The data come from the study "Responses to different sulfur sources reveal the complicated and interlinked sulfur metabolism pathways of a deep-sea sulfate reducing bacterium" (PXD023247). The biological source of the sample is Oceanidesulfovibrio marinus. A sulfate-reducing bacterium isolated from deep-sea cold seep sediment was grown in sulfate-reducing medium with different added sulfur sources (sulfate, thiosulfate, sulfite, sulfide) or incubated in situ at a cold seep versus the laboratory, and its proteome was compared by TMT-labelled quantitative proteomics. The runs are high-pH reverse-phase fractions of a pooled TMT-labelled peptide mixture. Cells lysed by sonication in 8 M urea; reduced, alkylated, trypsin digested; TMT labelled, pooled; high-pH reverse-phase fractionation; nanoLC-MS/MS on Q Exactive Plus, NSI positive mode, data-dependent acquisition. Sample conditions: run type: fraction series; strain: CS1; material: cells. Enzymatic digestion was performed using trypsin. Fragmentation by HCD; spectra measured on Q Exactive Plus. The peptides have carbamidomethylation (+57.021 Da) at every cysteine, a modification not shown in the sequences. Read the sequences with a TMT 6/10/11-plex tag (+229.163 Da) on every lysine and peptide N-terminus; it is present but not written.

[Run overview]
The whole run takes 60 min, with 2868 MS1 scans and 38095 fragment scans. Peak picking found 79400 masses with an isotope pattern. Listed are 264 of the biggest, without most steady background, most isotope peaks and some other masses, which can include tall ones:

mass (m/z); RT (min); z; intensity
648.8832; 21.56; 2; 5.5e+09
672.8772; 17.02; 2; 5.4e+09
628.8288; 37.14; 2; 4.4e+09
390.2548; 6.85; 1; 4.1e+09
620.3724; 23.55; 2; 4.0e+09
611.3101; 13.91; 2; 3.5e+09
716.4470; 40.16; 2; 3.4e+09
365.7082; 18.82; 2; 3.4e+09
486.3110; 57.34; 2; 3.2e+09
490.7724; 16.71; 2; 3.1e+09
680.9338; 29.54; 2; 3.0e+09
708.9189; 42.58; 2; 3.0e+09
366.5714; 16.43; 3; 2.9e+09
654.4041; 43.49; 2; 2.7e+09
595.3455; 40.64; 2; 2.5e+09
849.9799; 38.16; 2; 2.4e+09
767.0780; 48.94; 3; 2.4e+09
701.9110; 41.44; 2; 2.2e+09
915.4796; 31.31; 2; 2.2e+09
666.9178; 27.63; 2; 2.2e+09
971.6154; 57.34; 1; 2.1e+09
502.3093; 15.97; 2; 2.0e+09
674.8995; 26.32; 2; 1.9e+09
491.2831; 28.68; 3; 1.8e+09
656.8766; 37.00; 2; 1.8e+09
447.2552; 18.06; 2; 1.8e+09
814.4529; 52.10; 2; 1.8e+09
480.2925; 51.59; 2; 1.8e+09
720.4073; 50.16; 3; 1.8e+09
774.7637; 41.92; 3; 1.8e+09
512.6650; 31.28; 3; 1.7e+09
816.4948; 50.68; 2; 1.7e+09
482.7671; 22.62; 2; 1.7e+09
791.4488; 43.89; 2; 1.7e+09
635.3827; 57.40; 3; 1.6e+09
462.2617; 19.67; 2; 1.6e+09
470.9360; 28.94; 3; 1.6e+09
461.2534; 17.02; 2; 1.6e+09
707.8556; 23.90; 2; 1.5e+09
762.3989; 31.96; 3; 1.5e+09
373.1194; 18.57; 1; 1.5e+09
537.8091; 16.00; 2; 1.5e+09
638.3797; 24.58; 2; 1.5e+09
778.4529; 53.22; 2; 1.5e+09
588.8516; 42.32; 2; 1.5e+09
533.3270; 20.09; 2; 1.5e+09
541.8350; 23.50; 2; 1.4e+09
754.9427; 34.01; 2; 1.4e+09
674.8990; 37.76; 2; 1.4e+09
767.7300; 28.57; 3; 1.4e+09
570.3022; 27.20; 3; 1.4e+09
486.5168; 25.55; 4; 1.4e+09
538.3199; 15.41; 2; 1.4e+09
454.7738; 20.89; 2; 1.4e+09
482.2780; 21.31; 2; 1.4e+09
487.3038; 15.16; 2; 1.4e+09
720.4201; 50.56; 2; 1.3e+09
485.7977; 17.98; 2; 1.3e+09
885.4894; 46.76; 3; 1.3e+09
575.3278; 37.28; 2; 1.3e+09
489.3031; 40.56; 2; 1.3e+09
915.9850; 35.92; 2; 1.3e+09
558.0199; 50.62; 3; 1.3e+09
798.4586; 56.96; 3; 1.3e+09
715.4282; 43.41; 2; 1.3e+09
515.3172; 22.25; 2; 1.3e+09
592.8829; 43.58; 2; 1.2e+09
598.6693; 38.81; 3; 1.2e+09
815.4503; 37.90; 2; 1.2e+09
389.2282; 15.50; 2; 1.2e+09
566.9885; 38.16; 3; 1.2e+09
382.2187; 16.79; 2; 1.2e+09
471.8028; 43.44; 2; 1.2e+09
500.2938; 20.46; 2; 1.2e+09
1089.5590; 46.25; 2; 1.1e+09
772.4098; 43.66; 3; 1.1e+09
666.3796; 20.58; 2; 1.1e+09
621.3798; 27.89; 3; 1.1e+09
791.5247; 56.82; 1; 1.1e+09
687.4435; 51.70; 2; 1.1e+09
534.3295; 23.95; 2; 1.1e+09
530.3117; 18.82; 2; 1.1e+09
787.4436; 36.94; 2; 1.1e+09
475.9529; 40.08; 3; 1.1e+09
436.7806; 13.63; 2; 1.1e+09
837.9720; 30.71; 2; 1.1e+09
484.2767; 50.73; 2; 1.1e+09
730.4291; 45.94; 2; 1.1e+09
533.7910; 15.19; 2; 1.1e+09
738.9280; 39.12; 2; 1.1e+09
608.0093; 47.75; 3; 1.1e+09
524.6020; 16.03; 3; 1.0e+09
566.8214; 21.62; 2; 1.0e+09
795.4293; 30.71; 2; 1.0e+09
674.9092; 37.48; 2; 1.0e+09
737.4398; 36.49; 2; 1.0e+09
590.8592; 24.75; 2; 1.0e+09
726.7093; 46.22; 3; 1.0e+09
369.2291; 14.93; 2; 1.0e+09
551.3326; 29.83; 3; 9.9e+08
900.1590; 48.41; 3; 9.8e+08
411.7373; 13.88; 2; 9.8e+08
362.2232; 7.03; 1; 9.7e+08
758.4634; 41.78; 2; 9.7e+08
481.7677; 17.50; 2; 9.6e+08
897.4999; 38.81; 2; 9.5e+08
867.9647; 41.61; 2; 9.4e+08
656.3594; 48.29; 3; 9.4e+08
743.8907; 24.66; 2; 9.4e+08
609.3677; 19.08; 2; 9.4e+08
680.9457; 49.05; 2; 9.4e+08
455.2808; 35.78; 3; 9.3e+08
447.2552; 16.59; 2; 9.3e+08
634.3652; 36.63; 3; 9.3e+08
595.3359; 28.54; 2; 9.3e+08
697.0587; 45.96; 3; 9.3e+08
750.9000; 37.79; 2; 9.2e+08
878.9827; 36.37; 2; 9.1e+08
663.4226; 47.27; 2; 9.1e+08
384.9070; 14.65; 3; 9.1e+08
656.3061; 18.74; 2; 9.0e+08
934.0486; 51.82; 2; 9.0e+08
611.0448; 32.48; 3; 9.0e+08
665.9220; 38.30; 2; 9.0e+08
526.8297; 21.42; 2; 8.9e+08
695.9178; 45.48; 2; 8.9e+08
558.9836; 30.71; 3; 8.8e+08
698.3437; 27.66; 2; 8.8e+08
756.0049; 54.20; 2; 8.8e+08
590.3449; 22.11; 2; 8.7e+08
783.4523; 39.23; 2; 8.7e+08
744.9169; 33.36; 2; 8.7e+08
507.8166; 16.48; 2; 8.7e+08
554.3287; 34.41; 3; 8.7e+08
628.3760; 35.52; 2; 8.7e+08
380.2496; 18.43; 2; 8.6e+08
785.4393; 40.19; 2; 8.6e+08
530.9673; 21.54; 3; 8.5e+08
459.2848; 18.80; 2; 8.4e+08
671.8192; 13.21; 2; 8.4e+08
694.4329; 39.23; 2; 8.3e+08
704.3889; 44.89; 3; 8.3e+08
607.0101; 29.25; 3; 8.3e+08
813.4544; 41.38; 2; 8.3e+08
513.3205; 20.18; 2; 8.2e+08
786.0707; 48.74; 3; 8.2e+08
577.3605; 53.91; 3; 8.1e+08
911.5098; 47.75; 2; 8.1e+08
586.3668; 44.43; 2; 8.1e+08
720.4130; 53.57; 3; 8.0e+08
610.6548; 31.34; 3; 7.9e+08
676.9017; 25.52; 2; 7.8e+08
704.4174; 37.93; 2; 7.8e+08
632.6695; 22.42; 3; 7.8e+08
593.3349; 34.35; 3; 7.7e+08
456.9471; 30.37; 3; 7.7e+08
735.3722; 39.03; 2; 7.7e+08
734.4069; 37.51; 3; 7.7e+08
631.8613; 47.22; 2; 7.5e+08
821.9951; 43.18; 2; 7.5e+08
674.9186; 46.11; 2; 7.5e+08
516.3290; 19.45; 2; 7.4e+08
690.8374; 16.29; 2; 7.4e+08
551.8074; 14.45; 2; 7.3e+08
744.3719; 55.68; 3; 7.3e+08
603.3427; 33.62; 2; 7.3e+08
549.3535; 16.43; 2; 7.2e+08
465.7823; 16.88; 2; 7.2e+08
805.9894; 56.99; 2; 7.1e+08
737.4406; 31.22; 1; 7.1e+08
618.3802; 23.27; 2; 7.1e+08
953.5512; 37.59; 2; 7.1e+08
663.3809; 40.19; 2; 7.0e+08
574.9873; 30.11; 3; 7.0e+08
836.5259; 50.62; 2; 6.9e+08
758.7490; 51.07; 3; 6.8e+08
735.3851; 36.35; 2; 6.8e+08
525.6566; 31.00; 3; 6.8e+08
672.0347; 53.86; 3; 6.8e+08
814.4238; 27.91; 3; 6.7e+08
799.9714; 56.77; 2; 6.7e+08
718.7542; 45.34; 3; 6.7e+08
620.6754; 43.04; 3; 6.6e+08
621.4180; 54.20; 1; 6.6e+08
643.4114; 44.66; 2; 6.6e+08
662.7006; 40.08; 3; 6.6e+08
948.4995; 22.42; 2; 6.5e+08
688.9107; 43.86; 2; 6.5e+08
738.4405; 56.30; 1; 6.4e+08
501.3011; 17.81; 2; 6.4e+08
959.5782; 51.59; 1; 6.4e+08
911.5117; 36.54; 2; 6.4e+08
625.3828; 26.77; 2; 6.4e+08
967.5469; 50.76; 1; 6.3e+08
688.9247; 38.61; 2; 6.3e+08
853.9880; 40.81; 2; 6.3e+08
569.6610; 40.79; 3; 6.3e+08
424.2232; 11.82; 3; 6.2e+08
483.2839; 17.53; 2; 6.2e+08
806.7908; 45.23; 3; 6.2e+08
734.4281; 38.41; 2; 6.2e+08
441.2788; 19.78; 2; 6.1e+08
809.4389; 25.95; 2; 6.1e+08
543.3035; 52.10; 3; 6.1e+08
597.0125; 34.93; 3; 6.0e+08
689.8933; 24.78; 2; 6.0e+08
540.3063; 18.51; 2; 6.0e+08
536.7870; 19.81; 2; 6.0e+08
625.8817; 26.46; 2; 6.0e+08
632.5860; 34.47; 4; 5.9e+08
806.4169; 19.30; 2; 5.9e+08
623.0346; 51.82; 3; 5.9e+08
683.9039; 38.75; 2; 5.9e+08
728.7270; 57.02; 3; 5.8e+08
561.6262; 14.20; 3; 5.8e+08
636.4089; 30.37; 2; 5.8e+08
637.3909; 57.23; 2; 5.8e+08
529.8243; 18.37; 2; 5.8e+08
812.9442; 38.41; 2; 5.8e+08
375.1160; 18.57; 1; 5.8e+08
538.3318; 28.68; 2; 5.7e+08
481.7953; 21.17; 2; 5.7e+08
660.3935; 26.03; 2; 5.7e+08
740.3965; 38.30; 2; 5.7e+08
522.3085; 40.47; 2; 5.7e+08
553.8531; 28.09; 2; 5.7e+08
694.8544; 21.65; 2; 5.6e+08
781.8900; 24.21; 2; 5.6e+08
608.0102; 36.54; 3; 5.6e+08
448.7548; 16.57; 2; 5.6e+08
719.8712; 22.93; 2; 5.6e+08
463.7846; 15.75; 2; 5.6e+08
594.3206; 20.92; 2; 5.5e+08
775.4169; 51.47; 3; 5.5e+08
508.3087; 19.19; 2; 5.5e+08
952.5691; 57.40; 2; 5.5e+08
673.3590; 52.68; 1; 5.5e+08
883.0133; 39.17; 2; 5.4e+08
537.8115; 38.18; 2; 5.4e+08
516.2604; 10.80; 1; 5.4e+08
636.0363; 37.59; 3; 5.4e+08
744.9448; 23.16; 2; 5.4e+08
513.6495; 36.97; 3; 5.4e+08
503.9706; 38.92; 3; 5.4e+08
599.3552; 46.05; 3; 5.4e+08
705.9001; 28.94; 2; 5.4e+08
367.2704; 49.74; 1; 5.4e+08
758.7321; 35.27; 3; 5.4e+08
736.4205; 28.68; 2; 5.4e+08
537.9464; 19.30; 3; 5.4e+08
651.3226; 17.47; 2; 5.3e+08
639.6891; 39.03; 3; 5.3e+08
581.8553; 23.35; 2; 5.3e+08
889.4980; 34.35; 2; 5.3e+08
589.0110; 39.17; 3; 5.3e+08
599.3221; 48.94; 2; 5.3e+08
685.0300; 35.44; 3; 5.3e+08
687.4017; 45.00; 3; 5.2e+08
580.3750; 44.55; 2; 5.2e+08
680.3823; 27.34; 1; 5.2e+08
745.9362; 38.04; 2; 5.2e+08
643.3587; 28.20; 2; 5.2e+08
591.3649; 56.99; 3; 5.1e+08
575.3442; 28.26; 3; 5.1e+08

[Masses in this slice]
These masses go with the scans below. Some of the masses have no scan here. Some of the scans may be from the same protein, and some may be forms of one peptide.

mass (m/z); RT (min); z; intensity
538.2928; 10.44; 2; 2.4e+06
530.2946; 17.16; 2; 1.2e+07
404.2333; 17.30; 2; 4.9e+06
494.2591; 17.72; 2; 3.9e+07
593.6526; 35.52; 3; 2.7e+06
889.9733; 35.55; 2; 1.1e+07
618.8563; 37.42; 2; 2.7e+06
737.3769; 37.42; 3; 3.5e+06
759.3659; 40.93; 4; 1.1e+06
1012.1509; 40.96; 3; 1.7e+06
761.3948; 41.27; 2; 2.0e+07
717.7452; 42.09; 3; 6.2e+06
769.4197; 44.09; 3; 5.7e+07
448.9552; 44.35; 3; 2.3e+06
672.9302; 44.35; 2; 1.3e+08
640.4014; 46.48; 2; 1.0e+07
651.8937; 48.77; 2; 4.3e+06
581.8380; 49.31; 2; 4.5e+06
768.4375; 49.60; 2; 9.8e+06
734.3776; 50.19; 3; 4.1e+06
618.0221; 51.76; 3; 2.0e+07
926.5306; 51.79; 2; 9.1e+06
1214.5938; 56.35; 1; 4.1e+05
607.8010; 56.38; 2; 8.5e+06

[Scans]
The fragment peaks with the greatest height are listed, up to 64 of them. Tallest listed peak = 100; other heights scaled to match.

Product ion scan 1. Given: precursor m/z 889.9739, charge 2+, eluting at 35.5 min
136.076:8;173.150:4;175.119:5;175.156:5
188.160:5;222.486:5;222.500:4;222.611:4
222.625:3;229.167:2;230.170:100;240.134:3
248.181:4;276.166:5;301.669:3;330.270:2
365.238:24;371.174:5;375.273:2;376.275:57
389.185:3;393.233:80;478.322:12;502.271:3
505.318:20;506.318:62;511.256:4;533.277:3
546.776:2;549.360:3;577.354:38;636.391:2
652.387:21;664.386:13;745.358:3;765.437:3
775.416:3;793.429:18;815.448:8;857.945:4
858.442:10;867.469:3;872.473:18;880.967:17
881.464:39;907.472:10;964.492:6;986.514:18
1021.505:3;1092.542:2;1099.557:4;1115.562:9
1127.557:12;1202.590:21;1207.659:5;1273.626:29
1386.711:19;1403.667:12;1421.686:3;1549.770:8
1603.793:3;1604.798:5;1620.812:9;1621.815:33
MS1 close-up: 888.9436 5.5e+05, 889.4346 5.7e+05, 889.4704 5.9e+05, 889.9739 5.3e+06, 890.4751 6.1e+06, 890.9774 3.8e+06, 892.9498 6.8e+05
Annotation: cleaved tag = 230.17 | b1 = 393.23 | b2 = 506.32 | y1 = 376.28 | precursor-NH3++ = 881.46 | b3 = 577.35 | y9 = 1273.63 | a1 = 365.24 | y8 = 1202.59 | y3 = 652.39 | y2 = 505.32 | y10 = 1386.71 | y5 = 872.47 | b5 = 793.43 | y6 = 986.51 | precursor-H2O++ = 880.97 | b4 = 664.39 | a2 = 478.32 | b8 = 1127.56 | b10 = 1403.67 | b6 = 907.47 | y7 = 1115.56 | y4 = 815.45 | imm(Y) = 136.08 | b7 = 964.49 | a8 = 1099.56 | b5-H2O = 775.42 | a3 = 549.36 | a5 = 765.44 | a4 = 636.39
Match: YIASENGYFEK
Estimated confidence: 99%

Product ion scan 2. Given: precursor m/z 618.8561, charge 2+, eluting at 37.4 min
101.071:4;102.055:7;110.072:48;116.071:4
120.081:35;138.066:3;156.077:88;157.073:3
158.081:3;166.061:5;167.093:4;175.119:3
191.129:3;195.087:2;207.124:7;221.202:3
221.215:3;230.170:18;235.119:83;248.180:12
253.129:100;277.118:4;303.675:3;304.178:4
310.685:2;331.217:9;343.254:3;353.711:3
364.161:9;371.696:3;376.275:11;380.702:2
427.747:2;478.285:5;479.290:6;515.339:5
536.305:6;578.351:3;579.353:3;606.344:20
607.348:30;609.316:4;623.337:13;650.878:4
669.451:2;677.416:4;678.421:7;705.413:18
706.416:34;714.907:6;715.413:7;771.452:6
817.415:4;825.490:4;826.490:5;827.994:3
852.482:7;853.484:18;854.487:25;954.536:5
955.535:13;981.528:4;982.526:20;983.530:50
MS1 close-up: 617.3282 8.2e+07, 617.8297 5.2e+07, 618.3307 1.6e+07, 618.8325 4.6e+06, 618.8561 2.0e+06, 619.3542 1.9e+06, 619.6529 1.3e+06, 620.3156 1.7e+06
Annotation: none
Match: unidentified

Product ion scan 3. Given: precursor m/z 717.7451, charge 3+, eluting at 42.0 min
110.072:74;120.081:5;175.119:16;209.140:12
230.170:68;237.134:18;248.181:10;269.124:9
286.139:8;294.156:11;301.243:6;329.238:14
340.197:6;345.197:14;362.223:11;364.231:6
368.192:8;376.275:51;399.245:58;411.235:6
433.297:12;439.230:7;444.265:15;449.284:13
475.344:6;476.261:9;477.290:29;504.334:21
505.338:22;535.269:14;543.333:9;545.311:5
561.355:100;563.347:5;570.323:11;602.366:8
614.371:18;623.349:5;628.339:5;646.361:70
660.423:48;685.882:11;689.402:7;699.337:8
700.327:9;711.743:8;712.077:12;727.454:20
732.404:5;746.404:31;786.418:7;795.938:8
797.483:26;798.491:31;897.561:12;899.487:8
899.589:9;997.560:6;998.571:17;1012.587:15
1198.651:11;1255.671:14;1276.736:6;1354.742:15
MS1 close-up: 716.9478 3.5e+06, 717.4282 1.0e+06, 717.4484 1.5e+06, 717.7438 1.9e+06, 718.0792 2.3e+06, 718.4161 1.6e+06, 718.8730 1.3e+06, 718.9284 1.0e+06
Annotation: y3 = 561.36 | imm(H) = 110.07 | cleaved tag = 230.17 | y5++ = 399.25 | y1 = 376.28 | y4 = 660.42 | b6 = 798.49 | b13++ = 746.40 | y7++ = 477.29 | y5 = 797.48 | y2 = 504.33 | b5 = 727.45 | b4 = 614.37 | VH internal = 237.13 | b12 = 1354.74 | b2 = 444.27 | b8 = 1012.59 | b11 = 1255.67 | b1 = 329.24 | b7 = 897.56 | VH-CO internal = 209.14 | precursor-H2O+++ isotope = 712.08 | b10 = 1198.65 | y9++ = 570.32 | GVH internal = 294.16 | b3 = 543.33 | DVA internal = 286.14 | precursor-H2O+++ = 711.74 | b14++ = 795.94 | a1 = 301.24
Match: VDVALAVDADGVHVGQK
Estimated confidence: 99%

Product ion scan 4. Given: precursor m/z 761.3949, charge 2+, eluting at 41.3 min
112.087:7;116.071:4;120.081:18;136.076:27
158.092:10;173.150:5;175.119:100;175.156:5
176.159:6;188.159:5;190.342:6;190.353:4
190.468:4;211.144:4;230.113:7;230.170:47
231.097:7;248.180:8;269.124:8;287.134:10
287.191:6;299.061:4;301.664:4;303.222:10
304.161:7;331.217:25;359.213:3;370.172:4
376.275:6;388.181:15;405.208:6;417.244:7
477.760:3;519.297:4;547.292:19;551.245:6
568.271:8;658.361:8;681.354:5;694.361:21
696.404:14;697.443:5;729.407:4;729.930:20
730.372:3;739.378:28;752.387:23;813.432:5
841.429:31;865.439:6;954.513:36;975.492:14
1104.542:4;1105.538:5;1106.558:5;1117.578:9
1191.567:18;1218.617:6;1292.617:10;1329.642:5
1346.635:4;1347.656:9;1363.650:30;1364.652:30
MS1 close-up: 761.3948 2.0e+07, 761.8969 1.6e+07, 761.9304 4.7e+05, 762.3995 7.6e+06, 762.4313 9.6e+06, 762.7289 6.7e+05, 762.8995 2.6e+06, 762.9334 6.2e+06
Annotation: y1 = 175.12 | cleaved tag = 230.17 | b6 = 954.51 | b5 = 841.43 | imm(Y) = 136.08 | b1 = 331.22 | precursor-H2O++ = 752.39 | b4 = 694.36 | b3 = 547.29 | y9 = 1191.57 | imm(F) = 120.08 | y3-NH3 = 388.18 | y7 = 975.49 | a1 = 303.22 | y1-NH3 = 158.09 | y2-NH3 = 287.13 | b7 = 1117.58 | b9 = 1347.66 | y4 = 568.27 | imm(R-NH3) = 112.09 | y2 = 304.16 | TE internal = 231.10 | y4-NH3 = 551.25 | b8 = 1218.62 | y3 = 405.21 | y5 = 681.35 | y8 isotope = 1105.54 | a5 = 813.43 | y8 = 1104.54 | a3 = 519.30
Match: TSEFFLYTER
Estimated confidence: 99%
Probably co-isolated: EALDAVYDLER (2+, m/z 761.90): y3 = 417.24 | b4 = 658.36 | y7 = 865.44 | b8 = 1106.56

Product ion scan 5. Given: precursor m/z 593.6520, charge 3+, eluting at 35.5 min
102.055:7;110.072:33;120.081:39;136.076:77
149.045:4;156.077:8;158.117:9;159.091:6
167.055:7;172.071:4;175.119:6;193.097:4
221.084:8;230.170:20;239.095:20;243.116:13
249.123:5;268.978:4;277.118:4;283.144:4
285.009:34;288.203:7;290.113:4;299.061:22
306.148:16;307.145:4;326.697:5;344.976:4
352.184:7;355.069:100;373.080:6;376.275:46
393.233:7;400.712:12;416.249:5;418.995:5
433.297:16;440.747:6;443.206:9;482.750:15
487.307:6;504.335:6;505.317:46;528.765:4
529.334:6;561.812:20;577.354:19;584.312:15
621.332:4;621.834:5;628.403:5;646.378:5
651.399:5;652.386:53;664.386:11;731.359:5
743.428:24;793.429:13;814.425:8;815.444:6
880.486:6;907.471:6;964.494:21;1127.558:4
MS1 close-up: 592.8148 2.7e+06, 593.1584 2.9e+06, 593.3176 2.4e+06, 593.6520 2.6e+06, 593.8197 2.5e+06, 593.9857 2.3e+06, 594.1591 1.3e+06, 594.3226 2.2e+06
The same neutral mass as scan 1, in a different charge state and at about the same time. The peaks in common include that scan's b5, b6, b7, b8, y1, y2, y3 and y4.
Annotation: imm(Y) = 136.08 | y3 = 652.39 | y1 = 376.28 | y2 = 505.32 | imm(F) = 120.08 | b7 = 964.49 | cleaved tag = 230.17 | b3 = 577.35 | b5 = 793.43 | b4 = 664.39 | imm(E) = 102.06 | b1 = 393.23 | y2-H2O = 487.31 | b6 = 907.47 | y4 = 815.44 | y3++ = 326.70 | b4-H2O = 646.38 | b8 = 1127.56
Match: YIASENGYFEK
Estimated confidence: 99%

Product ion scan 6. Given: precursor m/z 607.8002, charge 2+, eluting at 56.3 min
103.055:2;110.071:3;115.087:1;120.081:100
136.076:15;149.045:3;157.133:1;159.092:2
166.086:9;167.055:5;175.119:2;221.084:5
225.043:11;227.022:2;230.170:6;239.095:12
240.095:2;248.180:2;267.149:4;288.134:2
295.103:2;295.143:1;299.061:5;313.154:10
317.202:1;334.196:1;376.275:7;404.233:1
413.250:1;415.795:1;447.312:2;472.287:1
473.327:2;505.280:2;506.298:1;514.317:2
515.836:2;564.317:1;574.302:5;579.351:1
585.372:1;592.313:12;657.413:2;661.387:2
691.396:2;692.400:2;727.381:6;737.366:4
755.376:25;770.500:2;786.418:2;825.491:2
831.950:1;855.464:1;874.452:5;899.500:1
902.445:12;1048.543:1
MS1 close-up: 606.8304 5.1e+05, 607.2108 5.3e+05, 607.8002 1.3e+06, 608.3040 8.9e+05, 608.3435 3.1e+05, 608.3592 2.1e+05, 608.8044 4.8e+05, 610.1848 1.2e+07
Annotation: imm(F) = 120.08 | b5 = 755.38 | imm(Y) = 136.08 | b6 = 902.45 | b4 = 592.31 | y2 = 313.15 | y1 = 166.09 | cleaved tag = 230.17 | a5 = 727.38 | a6 = 874.45 | b4-H2O = 574.30 | b5-H2O = 737.37 | b3 = 505.28 | y2-H2O = 295.14 | a4 = 564.32 | b1 = 317.20 | b2 = 404.23
Match: SSTSYFFF
Estimated confidence: 99%

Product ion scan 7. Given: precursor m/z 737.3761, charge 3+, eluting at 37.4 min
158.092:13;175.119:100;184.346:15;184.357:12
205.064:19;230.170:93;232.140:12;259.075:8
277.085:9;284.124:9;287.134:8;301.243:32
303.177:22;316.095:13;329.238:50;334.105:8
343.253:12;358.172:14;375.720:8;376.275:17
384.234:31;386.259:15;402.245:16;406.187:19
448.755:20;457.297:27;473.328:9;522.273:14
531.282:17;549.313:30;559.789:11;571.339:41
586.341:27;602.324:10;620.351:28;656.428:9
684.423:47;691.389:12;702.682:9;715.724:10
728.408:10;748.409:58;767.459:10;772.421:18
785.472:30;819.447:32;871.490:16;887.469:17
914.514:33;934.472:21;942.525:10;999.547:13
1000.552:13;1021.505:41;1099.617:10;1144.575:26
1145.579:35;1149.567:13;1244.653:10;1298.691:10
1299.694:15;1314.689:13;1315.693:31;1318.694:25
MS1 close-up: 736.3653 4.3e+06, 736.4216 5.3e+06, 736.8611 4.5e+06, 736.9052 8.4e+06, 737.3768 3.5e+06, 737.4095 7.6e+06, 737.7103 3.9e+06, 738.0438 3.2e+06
Annotation: y1 = 175.12 | cleaved tag = 230.17 | y8 = 748.41 | b4 = 684.42 | y11 = 1021.51 | b3 = 571.34 | b6 = 914.51 | y9 = 819.45 | y4-H2O = 384.23 | b5 = 785.47 | y5 = 549.31 | y6 = 620.35 | b2 = 457.30 | y3 = 303.18 | y10 = 934.47 | M[+15.9949]G internal = 205.06 | y4 = 402.25 | y13 = 1149.57 | EM[+15.9949]G-H2O internal = 316.10 | y1-NH3 = 158.09 | y2 = 232.14 | y7 = 691.39 | b5-H2O = 767.46 | EM[+15.9949] internal = 277.09 | a4 = 656.43 | EM[+15.9949]G internal = 334.11 | EM[+15.9949]-H2O internal = 259.08
Match: NINITEM[+15.9949]GASDAGAAFVAGR
Estimated confidence: 99%

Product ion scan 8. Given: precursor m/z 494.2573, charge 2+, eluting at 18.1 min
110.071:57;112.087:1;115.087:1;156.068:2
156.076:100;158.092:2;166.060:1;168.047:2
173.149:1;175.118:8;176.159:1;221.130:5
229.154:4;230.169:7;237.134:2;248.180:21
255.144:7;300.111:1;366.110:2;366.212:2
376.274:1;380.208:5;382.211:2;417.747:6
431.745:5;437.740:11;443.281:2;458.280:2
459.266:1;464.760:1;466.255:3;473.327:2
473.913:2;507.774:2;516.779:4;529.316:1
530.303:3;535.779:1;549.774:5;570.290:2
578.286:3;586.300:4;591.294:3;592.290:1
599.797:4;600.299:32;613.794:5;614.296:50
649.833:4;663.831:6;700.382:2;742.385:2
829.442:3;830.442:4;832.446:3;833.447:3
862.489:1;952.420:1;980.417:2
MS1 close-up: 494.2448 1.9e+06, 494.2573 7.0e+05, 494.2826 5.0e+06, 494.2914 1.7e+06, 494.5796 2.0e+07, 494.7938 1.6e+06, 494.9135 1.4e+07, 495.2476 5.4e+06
Annotation: none
Match: not identified

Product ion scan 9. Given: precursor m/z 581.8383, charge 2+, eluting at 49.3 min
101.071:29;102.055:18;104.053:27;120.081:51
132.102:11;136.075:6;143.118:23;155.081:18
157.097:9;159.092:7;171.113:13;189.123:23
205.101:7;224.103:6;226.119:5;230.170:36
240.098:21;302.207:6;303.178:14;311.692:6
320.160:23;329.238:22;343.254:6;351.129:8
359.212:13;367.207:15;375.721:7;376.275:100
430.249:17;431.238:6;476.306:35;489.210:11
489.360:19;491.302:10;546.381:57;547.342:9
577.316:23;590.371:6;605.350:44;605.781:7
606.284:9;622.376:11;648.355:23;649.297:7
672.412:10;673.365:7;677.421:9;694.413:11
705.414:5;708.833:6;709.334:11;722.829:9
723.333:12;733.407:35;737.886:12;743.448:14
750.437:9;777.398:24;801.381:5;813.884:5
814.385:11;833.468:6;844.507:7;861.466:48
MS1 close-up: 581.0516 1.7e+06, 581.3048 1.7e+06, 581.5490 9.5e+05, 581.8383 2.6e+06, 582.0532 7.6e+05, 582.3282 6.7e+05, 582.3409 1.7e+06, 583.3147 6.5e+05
Annotation: imm(F) = 120.08 | b5 = 861.47 | b3 = 605.35 | cleaved tag = 230.17 | b4 = 733.41 | b2 = 476.31 | imm(Q) = 101.07 | y2 = 189.12 | b1 = 329.24 | imm(E) = 102.06 | y2-H2O = 171.11 | y1 = 132.10 | y3 = 302.21 | a5 = 833.47 | a4 = 705.41
Match: VFEQQLGL
Estimated confidence: 99%

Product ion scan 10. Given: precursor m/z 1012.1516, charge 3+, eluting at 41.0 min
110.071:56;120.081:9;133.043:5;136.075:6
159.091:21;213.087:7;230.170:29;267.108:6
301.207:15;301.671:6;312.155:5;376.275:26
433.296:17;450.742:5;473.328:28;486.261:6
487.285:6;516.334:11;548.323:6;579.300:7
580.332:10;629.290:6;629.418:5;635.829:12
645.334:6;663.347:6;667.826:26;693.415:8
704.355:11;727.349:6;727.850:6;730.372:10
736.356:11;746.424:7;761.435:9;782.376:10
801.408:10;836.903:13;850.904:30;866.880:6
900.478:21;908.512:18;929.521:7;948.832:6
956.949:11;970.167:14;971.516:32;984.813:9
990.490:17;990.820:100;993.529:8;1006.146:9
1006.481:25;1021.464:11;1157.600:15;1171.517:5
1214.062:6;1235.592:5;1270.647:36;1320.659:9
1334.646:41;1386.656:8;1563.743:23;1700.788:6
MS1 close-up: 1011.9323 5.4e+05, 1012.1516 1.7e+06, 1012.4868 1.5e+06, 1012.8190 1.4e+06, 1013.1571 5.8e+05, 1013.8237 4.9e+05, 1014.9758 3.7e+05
Annotation: precursor-CH4SO+++ = 990.82 | imm(H) = 110.07 | y10 = 1334.65 | y10-CH4SO = 1270.65 | b7 = 971.52 | b12++ = 850.90 | cleaved tag = 230.17 | y10++ = 667.83 | y1 = 376.28 | precursor-NH3+++ = 1006.48 | b11 = 1563.74 | b6 = 900.48 | imm(W) = 159.09 | y2 = 433.30 | b8 = 1157.60 | b1 = 301.21 | y10-CH4SO++ = 635.83 | y11++ = 736.36 | b15++ = 1021.46 | b14++ = 956.95 | y3-CH4SO = 516.33 | y11-CH4SO++ = 704.36 | y3 = 580.33 | b5 = 801.41 | b4 = 730.37 | precursor-H2O+++ = 1006.15 | b9 = 1320.66 | y7 = 993.53 | y4 = 693.42 | PD internal = 213.09 | y7-CH4SO = 929.52 | EH internal = 267.11 | y11-NH3++ = 727.85 | b12 = 1700.79 | b2 = 487.29 | y11-H2O++ = 727.35 | imm(Y) = 136.08 | b18++ = 1171.52 | y4-CH4SO = 629.42
Match: AWNEAVAWYNEHPDEGNEIM[+15.9949]GK
Estimated confidence: 99%

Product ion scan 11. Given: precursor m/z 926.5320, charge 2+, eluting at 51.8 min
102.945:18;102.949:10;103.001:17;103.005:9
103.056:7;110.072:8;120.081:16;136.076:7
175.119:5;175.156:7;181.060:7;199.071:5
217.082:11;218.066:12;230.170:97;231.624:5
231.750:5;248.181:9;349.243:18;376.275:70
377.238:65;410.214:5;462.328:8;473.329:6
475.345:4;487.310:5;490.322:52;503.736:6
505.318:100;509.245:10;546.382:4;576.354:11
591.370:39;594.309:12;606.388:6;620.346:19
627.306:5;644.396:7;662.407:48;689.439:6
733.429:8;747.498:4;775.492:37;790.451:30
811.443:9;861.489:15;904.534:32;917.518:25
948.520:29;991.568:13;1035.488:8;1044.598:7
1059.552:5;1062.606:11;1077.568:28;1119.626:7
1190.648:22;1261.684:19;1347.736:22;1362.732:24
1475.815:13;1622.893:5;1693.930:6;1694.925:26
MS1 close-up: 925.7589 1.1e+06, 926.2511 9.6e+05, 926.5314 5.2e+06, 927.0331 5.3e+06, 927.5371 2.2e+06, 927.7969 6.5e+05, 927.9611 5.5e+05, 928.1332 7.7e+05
Annotation: y2 = 505.32 | cleaved tag = 230.17 | y1 = 376.28 | b1 = 377.24 | b2 = 490.32 | b4 = 662.41 | b3 = 591.37 | b5 = 775.49 | b6 = 904.53 | y5 = 790.45 | y7 = 948.52 | y8 = 1077.57 | precursor-H2O++ = 917.52 | y11 = 1362.73 | b11 = 1347.74 | y9 = 1190.65 | y10 = 1261.68 | y3 = 620.35 | a1 = 349.24 | imm(F) = 120.08 | y6 = 861.49 | b7 = 991.57 | y12 = 1475.82 | ES internal = 217.08 | b8 = 1062.61 | a2 = 462.33 | y4 = 733.43 | b9 = 1119.63 | b8-H2O = 1044.60 | b4-H2O = 644.40 | y2-H2O = 487.31 | ES-H2O internal = 199.07 | y8-H2O = 1059.55 | a5 = 747.50
Match: FLTAIESAGLDEK
Estimated confidence: 99%

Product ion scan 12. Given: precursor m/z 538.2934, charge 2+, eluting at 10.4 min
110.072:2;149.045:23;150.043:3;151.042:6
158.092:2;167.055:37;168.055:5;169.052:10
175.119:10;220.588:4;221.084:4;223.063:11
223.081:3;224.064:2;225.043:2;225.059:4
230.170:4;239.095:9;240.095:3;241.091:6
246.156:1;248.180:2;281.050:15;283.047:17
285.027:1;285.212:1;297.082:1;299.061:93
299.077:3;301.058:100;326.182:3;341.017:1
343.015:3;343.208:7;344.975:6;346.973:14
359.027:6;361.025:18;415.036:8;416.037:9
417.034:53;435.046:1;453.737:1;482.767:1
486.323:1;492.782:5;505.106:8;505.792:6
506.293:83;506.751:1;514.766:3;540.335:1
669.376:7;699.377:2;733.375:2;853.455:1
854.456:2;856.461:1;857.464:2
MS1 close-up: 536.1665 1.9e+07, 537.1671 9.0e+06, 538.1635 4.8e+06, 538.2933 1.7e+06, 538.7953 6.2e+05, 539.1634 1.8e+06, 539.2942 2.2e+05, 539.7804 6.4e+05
Annotation: precursor-CH4SO++ = 506.29 | y1 = 175.12 | y3 = 343.21 | b5-CH4SO = 669.38 | cleaved tag = 230.17 | y3-NH3 = 326.18 | y7 = 699.38 | b5 = 733.38 | y1-NH3 = 158.09 | b4-CH4SO = 540.34 | y2 = 246.16
Match: M[+15.9949]AGVEPAR
Estimated confidence: 90%

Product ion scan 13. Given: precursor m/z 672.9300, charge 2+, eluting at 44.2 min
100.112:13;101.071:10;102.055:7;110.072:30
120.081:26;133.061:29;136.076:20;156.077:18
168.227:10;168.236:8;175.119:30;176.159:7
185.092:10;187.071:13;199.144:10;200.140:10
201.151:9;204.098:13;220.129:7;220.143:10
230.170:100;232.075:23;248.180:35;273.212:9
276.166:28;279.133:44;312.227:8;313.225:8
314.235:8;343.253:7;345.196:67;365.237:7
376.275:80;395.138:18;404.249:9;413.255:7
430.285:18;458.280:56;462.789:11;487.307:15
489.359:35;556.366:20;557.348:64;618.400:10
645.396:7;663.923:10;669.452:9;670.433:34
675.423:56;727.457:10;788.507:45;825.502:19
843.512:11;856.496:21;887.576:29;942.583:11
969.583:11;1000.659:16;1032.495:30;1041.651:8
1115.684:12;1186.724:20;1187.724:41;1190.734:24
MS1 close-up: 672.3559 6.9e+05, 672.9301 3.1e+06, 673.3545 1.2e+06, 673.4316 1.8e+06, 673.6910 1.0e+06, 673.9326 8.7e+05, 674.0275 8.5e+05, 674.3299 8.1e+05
Annotation: cleaved tag = 230.17 | y1 = 376.28 | b1 = 345.20 | b3 = 557.35 | b2 = 458.28 | y4 = 675.42 | y5 = 788.51 | y2 = 489.36 | b4 = 670.43 | y6 = 887.58 | b6 = 856.50 | a2 = 430.29 | y7 = 1000.66 | GE internal = 187.07 | b7 = 969.58 | precursor-H2O++ = 663.92 | y3 = 618.40 | b5 = 727.46 | imm(E) = 102.06
Match: DIVLGELK
Estimated confidence: 99%

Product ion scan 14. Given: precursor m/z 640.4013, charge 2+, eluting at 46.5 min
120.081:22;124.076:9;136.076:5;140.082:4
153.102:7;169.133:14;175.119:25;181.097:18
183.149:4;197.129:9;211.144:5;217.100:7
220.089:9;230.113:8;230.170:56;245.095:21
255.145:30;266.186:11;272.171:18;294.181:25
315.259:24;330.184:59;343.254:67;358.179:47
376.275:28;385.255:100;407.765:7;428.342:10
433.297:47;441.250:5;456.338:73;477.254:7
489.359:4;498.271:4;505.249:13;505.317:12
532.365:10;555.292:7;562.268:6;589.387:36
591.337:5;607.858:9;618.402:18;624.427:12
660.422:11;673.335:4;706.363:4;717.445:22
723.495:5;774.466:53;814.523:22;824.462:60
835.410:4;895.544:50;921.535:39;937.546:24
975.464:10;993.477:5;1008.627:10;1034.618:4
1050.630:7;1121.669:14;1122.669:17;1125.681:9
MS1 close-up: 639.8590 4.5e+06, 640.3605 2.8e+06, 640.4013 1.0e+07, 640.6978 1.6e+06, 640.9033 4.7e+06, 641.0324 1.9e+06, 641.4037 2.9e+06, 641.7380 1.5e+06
Annotation: y3 = 385.26 | b2 = 456.34 | b1 = 343.25 | y8 = 824.46 | cleaved tag = 230.17 | b7 = 895.54 | y2-NH3 = 255.15 | y1 = 175.12 | y9 = 937.55 | a1 = 315.26 | y2 = 272.17 | b4 = 624.43 | b8 = 1008.63 | a2 = 428.34 | b5 = 723.50
Match: LLPAVGDLPR
Estimated confidence: 99%

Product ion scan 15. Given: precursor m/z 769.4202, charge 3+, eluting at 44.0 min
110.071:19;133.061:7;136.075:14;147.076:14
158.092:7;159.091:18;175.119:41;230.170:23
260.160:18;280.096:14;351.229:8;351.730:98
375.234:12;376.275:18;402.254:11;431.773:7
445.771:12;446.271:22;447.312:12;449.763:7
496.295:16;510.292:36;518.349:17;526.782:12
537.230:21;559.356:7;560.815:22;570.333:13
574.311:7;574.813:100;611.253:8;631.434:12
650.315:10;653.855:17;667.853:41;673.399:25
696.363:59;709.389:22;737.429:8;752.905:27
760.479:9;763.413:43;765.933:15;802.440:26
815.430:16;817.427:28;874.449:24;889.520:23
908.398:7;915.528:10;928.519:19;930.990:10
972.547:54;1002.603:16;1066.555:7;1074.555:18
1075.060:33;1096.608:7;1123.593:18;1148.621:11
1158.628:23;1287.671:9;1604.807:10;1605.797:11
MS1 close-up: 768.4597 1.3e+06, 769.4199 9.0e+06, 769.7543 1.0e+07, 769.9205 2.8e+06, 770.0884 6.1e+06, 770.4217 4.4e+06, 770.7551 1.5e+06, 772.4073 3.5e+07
Annotation: b6++ = 574.81 | b2++ = 351.73 | b8++ = 696.36 | y9 = 972.55 | precursor-H2O+++ = 763.41 | y1 = 175.12 | b7++ = 667.85 | b5++ = 510.29 | b10++ = 817.43 | b9++ = 752.91 | y7 = 802.44 | y6 = 673.40 | b11++ = 874.45 | y10 = 1158.63 | cleaved tag = 230.17 | y4 = 446.27 | imm(W) = 159.09 | y3 = 375.23 | b4++ = 445.77 | b6 = 1148.62 | b3++ = 402.25 | y8 = 915.53 | b12++ = 930.99 | y11 = 1287.67 | y1-NH3 = 158.09 | y5 = 559.36
Match: KDTSEEWGLENLASLR
Estimated confidence: 99%

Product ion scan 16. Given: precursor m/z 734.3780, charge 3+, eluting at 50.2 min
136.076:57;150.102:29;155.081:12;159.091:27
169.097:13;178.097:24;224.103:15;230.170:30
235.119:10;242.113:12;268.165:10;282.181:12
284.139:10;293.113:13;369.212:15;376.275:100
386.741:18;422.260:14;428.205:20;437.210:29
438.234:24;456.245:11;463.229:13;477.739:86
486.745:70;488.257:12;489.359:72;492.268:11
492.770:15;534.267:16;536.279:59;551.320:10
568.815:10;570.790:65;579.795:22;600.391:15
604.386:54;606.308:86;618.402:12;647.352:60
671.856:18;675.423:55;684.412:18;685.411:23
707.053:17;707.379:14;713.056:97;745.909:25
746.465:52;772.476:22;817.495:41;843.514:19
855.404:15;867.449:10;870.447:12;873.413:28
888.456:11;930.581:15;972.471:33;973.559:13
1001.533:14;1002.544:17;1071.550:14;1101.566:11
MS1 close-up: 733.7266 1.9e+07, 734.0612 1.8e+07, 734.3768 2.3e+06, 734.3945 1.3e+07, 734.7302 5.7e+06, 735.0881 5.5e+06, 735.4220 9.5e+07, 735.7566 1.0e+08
Annotation: cleaved tag = 230.17 | imm(W) = 159.09 | b5 = 685.41 | y4 = 488.26 | b8 = 1101.57
Match: VDAAVTWEPWLTN[+0.9840]ANQR
Estimated confidence: 25%

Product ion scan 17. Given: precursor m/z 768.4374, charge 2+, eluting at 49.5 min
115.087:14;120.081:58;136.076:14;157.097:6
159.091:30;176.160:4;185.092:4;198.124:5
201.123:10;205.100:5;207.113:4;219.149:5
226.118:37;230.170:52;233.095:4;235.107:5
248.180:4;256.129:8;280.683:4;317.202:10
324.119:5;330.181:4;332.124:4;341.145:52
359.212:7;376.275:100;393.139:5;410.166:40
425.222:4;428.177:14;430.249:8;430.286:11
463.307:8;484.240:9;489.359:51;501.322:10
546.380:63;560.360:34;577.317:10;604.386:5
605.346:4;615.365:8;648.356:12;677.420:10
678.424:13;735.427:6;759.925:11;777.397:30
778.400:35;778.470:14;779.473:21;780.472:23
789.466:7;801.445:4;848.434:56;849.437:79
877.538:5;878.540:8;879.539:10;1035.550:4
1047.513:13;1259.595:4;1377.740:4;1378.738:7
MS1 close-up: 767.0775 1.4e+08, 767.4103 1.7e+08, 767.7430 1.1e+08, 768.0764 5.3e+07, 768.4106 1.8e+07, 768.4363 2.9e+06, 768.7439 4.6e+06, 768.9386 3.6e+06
Annotation: y1 = 376.28 | cleaved tag = 230.17 | y2 = 489.36 | imm(W) = 159.09 | b7 = 1047.51 | precursor-NH3++ = 759.93 | b2 = 430.29 | b3 = 501.32 | b1 = 317.20 | b4 = 615.37 | y4-H2O++ = 359.21 | y4 = 735.43 | y3 = 604.39 | b5 = 801.45 | y6 = 1035.55
Match: SLANWMDLK
Estimated confidence: 99%
Probably co-isolated: EAFAEAPQDSFVTMGIK (3+, m/z 767.07): b2 = 430.25 | y3 = 546.38 | b3 = 577.32 | b4 = 648.36 | y4 = 677.42 | b5 = 777.40 | y5 = 778.47 | b6 = 848.43 | y6 = 877.54

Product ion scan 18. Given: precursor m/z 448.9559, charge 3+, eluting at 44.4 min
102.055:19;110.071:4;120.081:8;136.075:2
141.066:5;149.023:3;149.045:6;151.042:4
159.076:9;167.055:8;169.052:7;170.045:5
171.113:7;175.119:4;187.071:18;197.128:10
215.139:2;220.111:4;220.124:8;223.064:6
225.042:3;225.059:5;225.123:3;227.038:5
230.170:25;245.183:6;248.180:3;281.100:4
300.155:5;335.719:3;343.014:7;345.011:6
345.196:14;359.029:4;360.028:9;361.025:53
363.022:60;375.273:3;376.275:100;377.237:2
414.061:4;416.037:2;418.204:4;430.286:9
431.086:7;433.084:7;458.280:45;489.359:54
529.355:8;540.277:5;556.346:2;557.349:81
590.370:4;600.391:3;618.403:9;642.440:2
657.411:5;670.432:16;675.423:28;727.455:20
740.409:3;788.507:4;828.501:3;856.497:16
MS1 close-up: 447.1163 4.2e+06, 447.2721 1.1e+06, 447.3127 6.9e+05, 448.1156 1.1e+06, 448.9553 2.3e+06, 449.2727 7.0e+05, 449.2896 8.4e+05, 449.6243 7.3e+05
Same neutral mass as scan 13, at another charge and at about the same time. Recurring here: that scan's b4, b5, b6, y1, y2, y3, y4 and y5.
Annotation: y1 = 376.28 | b3 = 557.35 | y2 = 489.36 | b2 = 458.28 | y4 = 675.42 | cleaved tag = 230.17 | b5 = 727.46 | imm(E) = 102.06 | GE internal = 187.07 | b4 = 670.43 | b6 = 856.50 | b1 = 345.20 | y3 = 618.40 | a2 = 430.29 | GE-CO internal = 159.08 | a3 = 529.36 | LG internal = 171.11 | y2++ = 245.18 | LGE internal = 300.16 | y4-H2O = 657.41 | y5 = 788.51 | a6 = 828.50 | y3-H2O = 600.39 | a4 = 642.44
Match: DIVLGELK
Estimated confidence: 99%

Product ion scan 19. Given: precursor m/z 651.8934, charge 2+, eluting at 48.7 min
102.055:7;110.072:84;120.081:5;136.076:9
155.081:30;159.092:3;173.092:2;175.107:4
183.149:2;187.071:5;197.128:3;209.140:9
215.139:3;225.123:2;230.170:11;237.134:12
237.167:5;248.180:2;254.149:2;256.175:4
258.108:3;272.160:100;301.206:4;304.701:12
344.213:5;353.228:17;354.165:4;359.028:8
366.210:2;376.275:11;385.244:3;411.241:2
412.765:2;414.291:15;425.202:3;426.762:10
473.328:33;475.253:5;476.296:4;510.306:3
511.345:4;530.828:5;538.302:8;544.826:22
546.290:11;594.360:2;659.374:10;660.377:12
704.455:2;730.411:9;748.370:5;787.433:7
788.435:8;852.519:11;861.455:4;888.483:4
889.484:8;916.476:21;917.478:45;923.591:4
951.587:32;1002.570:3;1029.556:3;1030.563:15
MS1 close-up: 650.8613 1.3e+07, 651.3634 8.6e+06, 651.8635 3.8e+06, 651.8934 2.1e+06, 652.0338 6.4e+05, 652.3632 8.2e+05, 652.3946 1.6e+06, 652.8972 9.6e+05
Annotation: imm(H) = 110.07 | b7 = 951.59 | b8++ = 544.83 | b2 = 414.29 | b6 = 852.52 | cleaved tag = 230.17 | y8 = 889.48 | PPPFV internal = 538.30 | imm(F) = 120.08 | a7 = 923.59 | b1 = 301.21 | b3 = 511.35 | y9 = 1002.57 | y2-H2O = 197.13 | y2 = 215.14 | b9++ = 594.36
Match: ALPPPFVHVP
Estimated confidence: 99%

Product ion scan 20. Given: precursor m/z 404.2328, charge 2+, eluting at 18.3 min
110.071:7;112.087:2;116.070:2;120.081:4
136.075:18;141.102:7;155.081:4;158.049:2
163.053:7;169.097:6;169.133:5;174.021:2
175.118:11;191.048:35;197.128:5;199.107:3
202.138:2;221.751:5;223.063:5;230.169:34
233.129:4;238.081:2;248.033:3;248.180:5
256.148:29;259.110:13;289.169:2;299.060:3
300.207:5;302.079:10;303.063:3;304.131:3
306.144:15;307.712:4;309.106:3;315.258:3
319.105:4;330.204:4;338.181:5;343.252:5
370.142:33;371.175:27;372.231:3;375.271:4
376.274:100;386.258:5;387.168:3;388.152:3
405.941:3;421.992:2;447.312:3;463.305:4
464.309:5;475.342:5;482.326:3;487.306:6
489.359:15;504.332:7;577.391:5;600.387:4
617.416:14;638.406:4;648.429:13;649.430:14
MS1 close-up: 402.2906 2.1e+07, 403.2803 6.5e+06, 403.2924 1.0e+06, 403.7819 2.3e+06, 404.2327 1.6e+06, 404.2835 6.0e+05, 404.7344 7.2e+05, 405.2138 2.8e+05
Annotation: none
Match: no confident match

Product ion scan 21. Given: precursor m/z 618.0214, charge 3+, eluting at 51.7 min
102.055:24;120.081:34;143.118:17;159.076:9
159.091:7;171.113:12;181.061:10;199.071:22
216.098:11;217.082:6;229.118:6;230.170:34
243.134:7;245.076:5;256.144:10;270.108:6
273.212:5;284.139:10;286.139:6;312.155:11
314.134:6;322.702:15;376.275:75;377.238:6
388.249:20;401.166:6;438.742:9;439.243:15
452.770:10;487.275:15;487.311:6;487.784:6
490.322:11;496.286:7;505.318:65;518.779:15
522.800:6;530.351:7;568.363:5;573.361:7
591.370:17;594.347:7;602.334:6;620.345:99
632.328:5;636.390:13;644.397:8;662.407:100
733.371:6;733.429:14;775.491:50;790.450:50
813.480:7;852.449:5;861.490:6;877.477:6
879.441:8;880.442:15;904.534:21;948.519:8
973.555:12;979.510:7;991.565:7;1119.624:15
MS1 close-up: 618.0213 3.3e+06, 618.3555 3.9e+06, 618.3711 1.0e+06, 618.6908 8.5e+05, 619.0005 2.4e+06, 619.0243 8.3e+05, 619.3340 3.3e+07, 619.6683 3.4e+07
The same neutral mass as scan 11, at another charge and at about the same time. Shared peaks include scan 11's b9, y1, y2, y3, y4, y5, y6 and y7.
Annotation: b4 = 662.41 | y3 = 620.35 | y1 = 376.28 | y2 = 505.32 | b5 = 775.49 | y5 = 790.45 | cleaved tag = 230.17 | imm(F) = 120.08 | imm(E) = 102.06 | ES-H2O internal = 199.07 | b6 = 904.53 | b3 = 591.37 | GL-CO internal = 143.12 | b9 = 1119.62 | y4 = 733.43 | GL internal = 171.11 | b7-H2O = 973.56 | SAG internal = 216.10 | b2 = 490.32 | SA internal = 159.08 | b4-H2O = 644.40 | y7 = 948.52 | IE internal = 243.13 | b7 = 991.57 | b3-H2O = 573.36 | LD internal = 229.12 | GLD internal = 286.14 | y6 = 861.49 | y3-H2O = 602.33 | b1 = 377.24 | ES internal = 217.08 | y2-H2O = 487.31 | DE internal = 245.08
Match: FLTAIESAGLDEK
Estimated confidence: 99%

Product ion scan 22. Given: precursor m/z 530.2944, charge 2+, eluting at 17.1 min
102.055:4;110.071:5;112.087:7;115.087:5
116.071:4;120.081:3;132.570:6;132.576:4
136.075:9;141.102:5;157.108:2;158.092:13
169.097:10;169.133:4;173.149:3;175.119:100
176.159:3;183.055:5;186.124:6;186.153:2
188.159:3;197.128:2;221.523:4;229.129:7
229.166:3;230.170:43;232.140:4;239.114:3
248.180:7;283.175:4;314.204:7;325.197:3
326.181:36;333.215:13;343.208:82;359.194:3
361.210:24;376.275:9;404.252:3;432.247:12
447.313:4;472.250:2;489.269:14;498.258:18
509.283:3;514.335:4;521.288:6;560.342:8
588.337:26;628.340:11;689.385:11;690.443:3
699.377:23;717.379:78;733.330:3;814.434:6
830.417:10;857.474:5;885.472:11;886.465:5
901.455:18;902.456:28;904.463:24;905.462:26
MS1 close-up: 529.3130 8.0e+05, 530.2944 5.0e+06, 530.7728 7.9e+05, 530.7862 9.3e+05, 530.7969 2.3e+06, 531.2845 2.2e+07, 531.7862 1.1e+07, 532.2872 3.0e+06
Against scan 12, this peptide measures about 16.00 Da lighter. Shared peaks include that scan's y1, y3 and y7. Shifted by that mass: that scan's b5 to 717.38.
Annotation: y1 = 175.12 | y3 = 343.21 | b5 = 717.38 | cleaved tag = 230.17 | y3-NH3 = 326.18 | b4 = 588.34 | b1 = 361.21 | y7 = 699.38 | b3 = 489.27 | a1 = 333.22 | y1-NH3 = 158.09 | b2 = 432.25 | b7 = 885.47 | y6 = 628.34 | a5 = 689.39 | PA internal = 169.10 | a4 = 560.34 | imm(R-NH3) = 112.09 | y2-NH3 = 229.13 | b6 = 814.43 | precursor-H2O++ = 521.29 | a7 = 857.47 | PA-CO internal = 141.10 | imm(E) = 102.06 | a2 = 404.25 | y3-H2O = 325.20 | y1-H2O = 157.11 | y4 = 472.25
Match: MAGVEPAR
Estimated confidence: 99%

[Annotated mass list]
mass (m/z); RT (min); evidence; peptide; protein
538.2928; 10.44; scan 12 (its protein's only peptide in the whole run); M[+15.9949]AGVEPAR; SagB/ThcOx family dehydrogenase (A0ABX6NFL2) (rests on one peptide)
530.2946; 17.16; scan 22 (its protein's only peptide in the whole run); MAGVEPAR; SagB/ThcOx family dehydrogenase (A0ABX6NFL2) (rests on one peptide)
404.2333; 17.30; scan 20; unassigned; -
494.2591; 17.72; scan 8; unassigned; -
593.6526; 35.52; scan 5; YIASENGYFEK; Aliphatic sulfonate ABC transporter substrate-binding protein (A0ABX6NAG7)
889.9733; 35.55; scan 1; YIASENGYFEK; Aliphatic sulfonate ABC transporter substrate-binding protein (A0ABX6NAG7)
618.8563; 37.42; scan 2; unassigned; -
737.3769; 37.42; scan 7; NINITEM[+15.9949]GASDAGAAFVAGR; Aliphatic sulfonate ABC transporter substrate-binding protein (A0ABX6NAG7)
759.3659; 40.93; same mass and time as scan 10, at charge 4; AWNEAVAWYNEHPDEGNEIM[+15.9949]GK; Aliphatic sulfonate ABC transporter substrate-binding protein (A0ABX6NAG7)
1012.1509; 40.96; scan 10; AWNEAVAWYNEHPDEGNEIM[+15.9949]GK; Aliphatic sulfonate ABC transporter substrate-binding protein (A0ABX6NAG7)
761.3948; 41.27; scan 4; TSEFFLYTER; Histone-lysine N-methyltransferase (A0ABX6NHI6)
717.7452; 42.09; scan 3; VDVALAVDADGVHVGQK; thiE
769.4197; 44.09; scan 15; KDTSEEWGLENLASLR; thiE
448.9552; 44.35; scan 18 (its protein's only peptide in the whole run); DIVLGELK; moaC (rests on one peptide)
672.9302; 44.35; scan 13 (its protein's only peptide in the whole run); DIVLGELK; moaC (rests on one peptide)
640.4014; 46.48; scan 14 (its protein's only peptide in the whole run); LLPAVGDLPR; Uncharacterized protein (A0ABX6NFP7) (rests on one peptide)
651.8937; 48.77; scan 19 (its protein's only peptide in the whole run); ALPPPFVHVP; DUF1499 domain-containing protein (A0A6P1ZMF7) (rests on one peptide)
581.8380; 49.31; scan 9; VFEQQLGL; Histone-lysine N-methyltransferase (A0ABX6NHI6)
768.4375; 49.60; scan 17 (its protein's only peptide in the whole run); SLANWMDLK; Glutamate synthase (A0ABX6NKZ9) (rests on one peptide)
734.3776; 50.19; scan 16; VDAAVTWEPWLTN[+0.9840]ANQR (only a guess); Aliphatic sulfonate ABC transporter substrate-binding protein (A0ABX6NAG7), if the peptide is right
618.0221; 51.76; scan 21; FLTAIESAGLDEK; Aliphatic sulfonate ABC transporter substrate-binding protein (A0ABX6NAG7)
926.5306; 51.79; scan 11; FLTAIESAGLDEK; Aliphatic sulfonate ABC transporter substrate-binding protein (A0ABX6NAG7)
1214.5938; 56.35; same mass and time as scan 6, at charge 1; SSTSYFFF; Aliphatic sulfonate ABC transporter substrate-binding protein (A0ABX6NAG7)
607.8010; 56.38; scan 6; SSTSYFFF; Aliphatic sulfonate ABC transporter substrate-binding protein (A0ABX6NAG7)

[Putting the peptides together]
- Scans 1, 5, 6, 7, 10, 11 and 21: 5 peptides of Aliphatic sulfonate ABC transporter substrate-binding protein (E8L03_00975, A0ABX6NAG7). These scans cover residues 47-57, 139-178 and 235-256 of its 329 residues. Scan 16 may belong here too.
- Scans 3 and 15: 2 peptides of Thiamine-phosphate synthase (thiE, A0ABX6NDD4). These scans cover residues 74-90 and 149-164 of its 223 residues.
- Scans 4 and 9: 2 peptides of Histone-lysine N-methyltransferase (E8L03_14670, A0ABX6NHI6). These scans cover residues 81-90 and 314-321 of its 449 residues.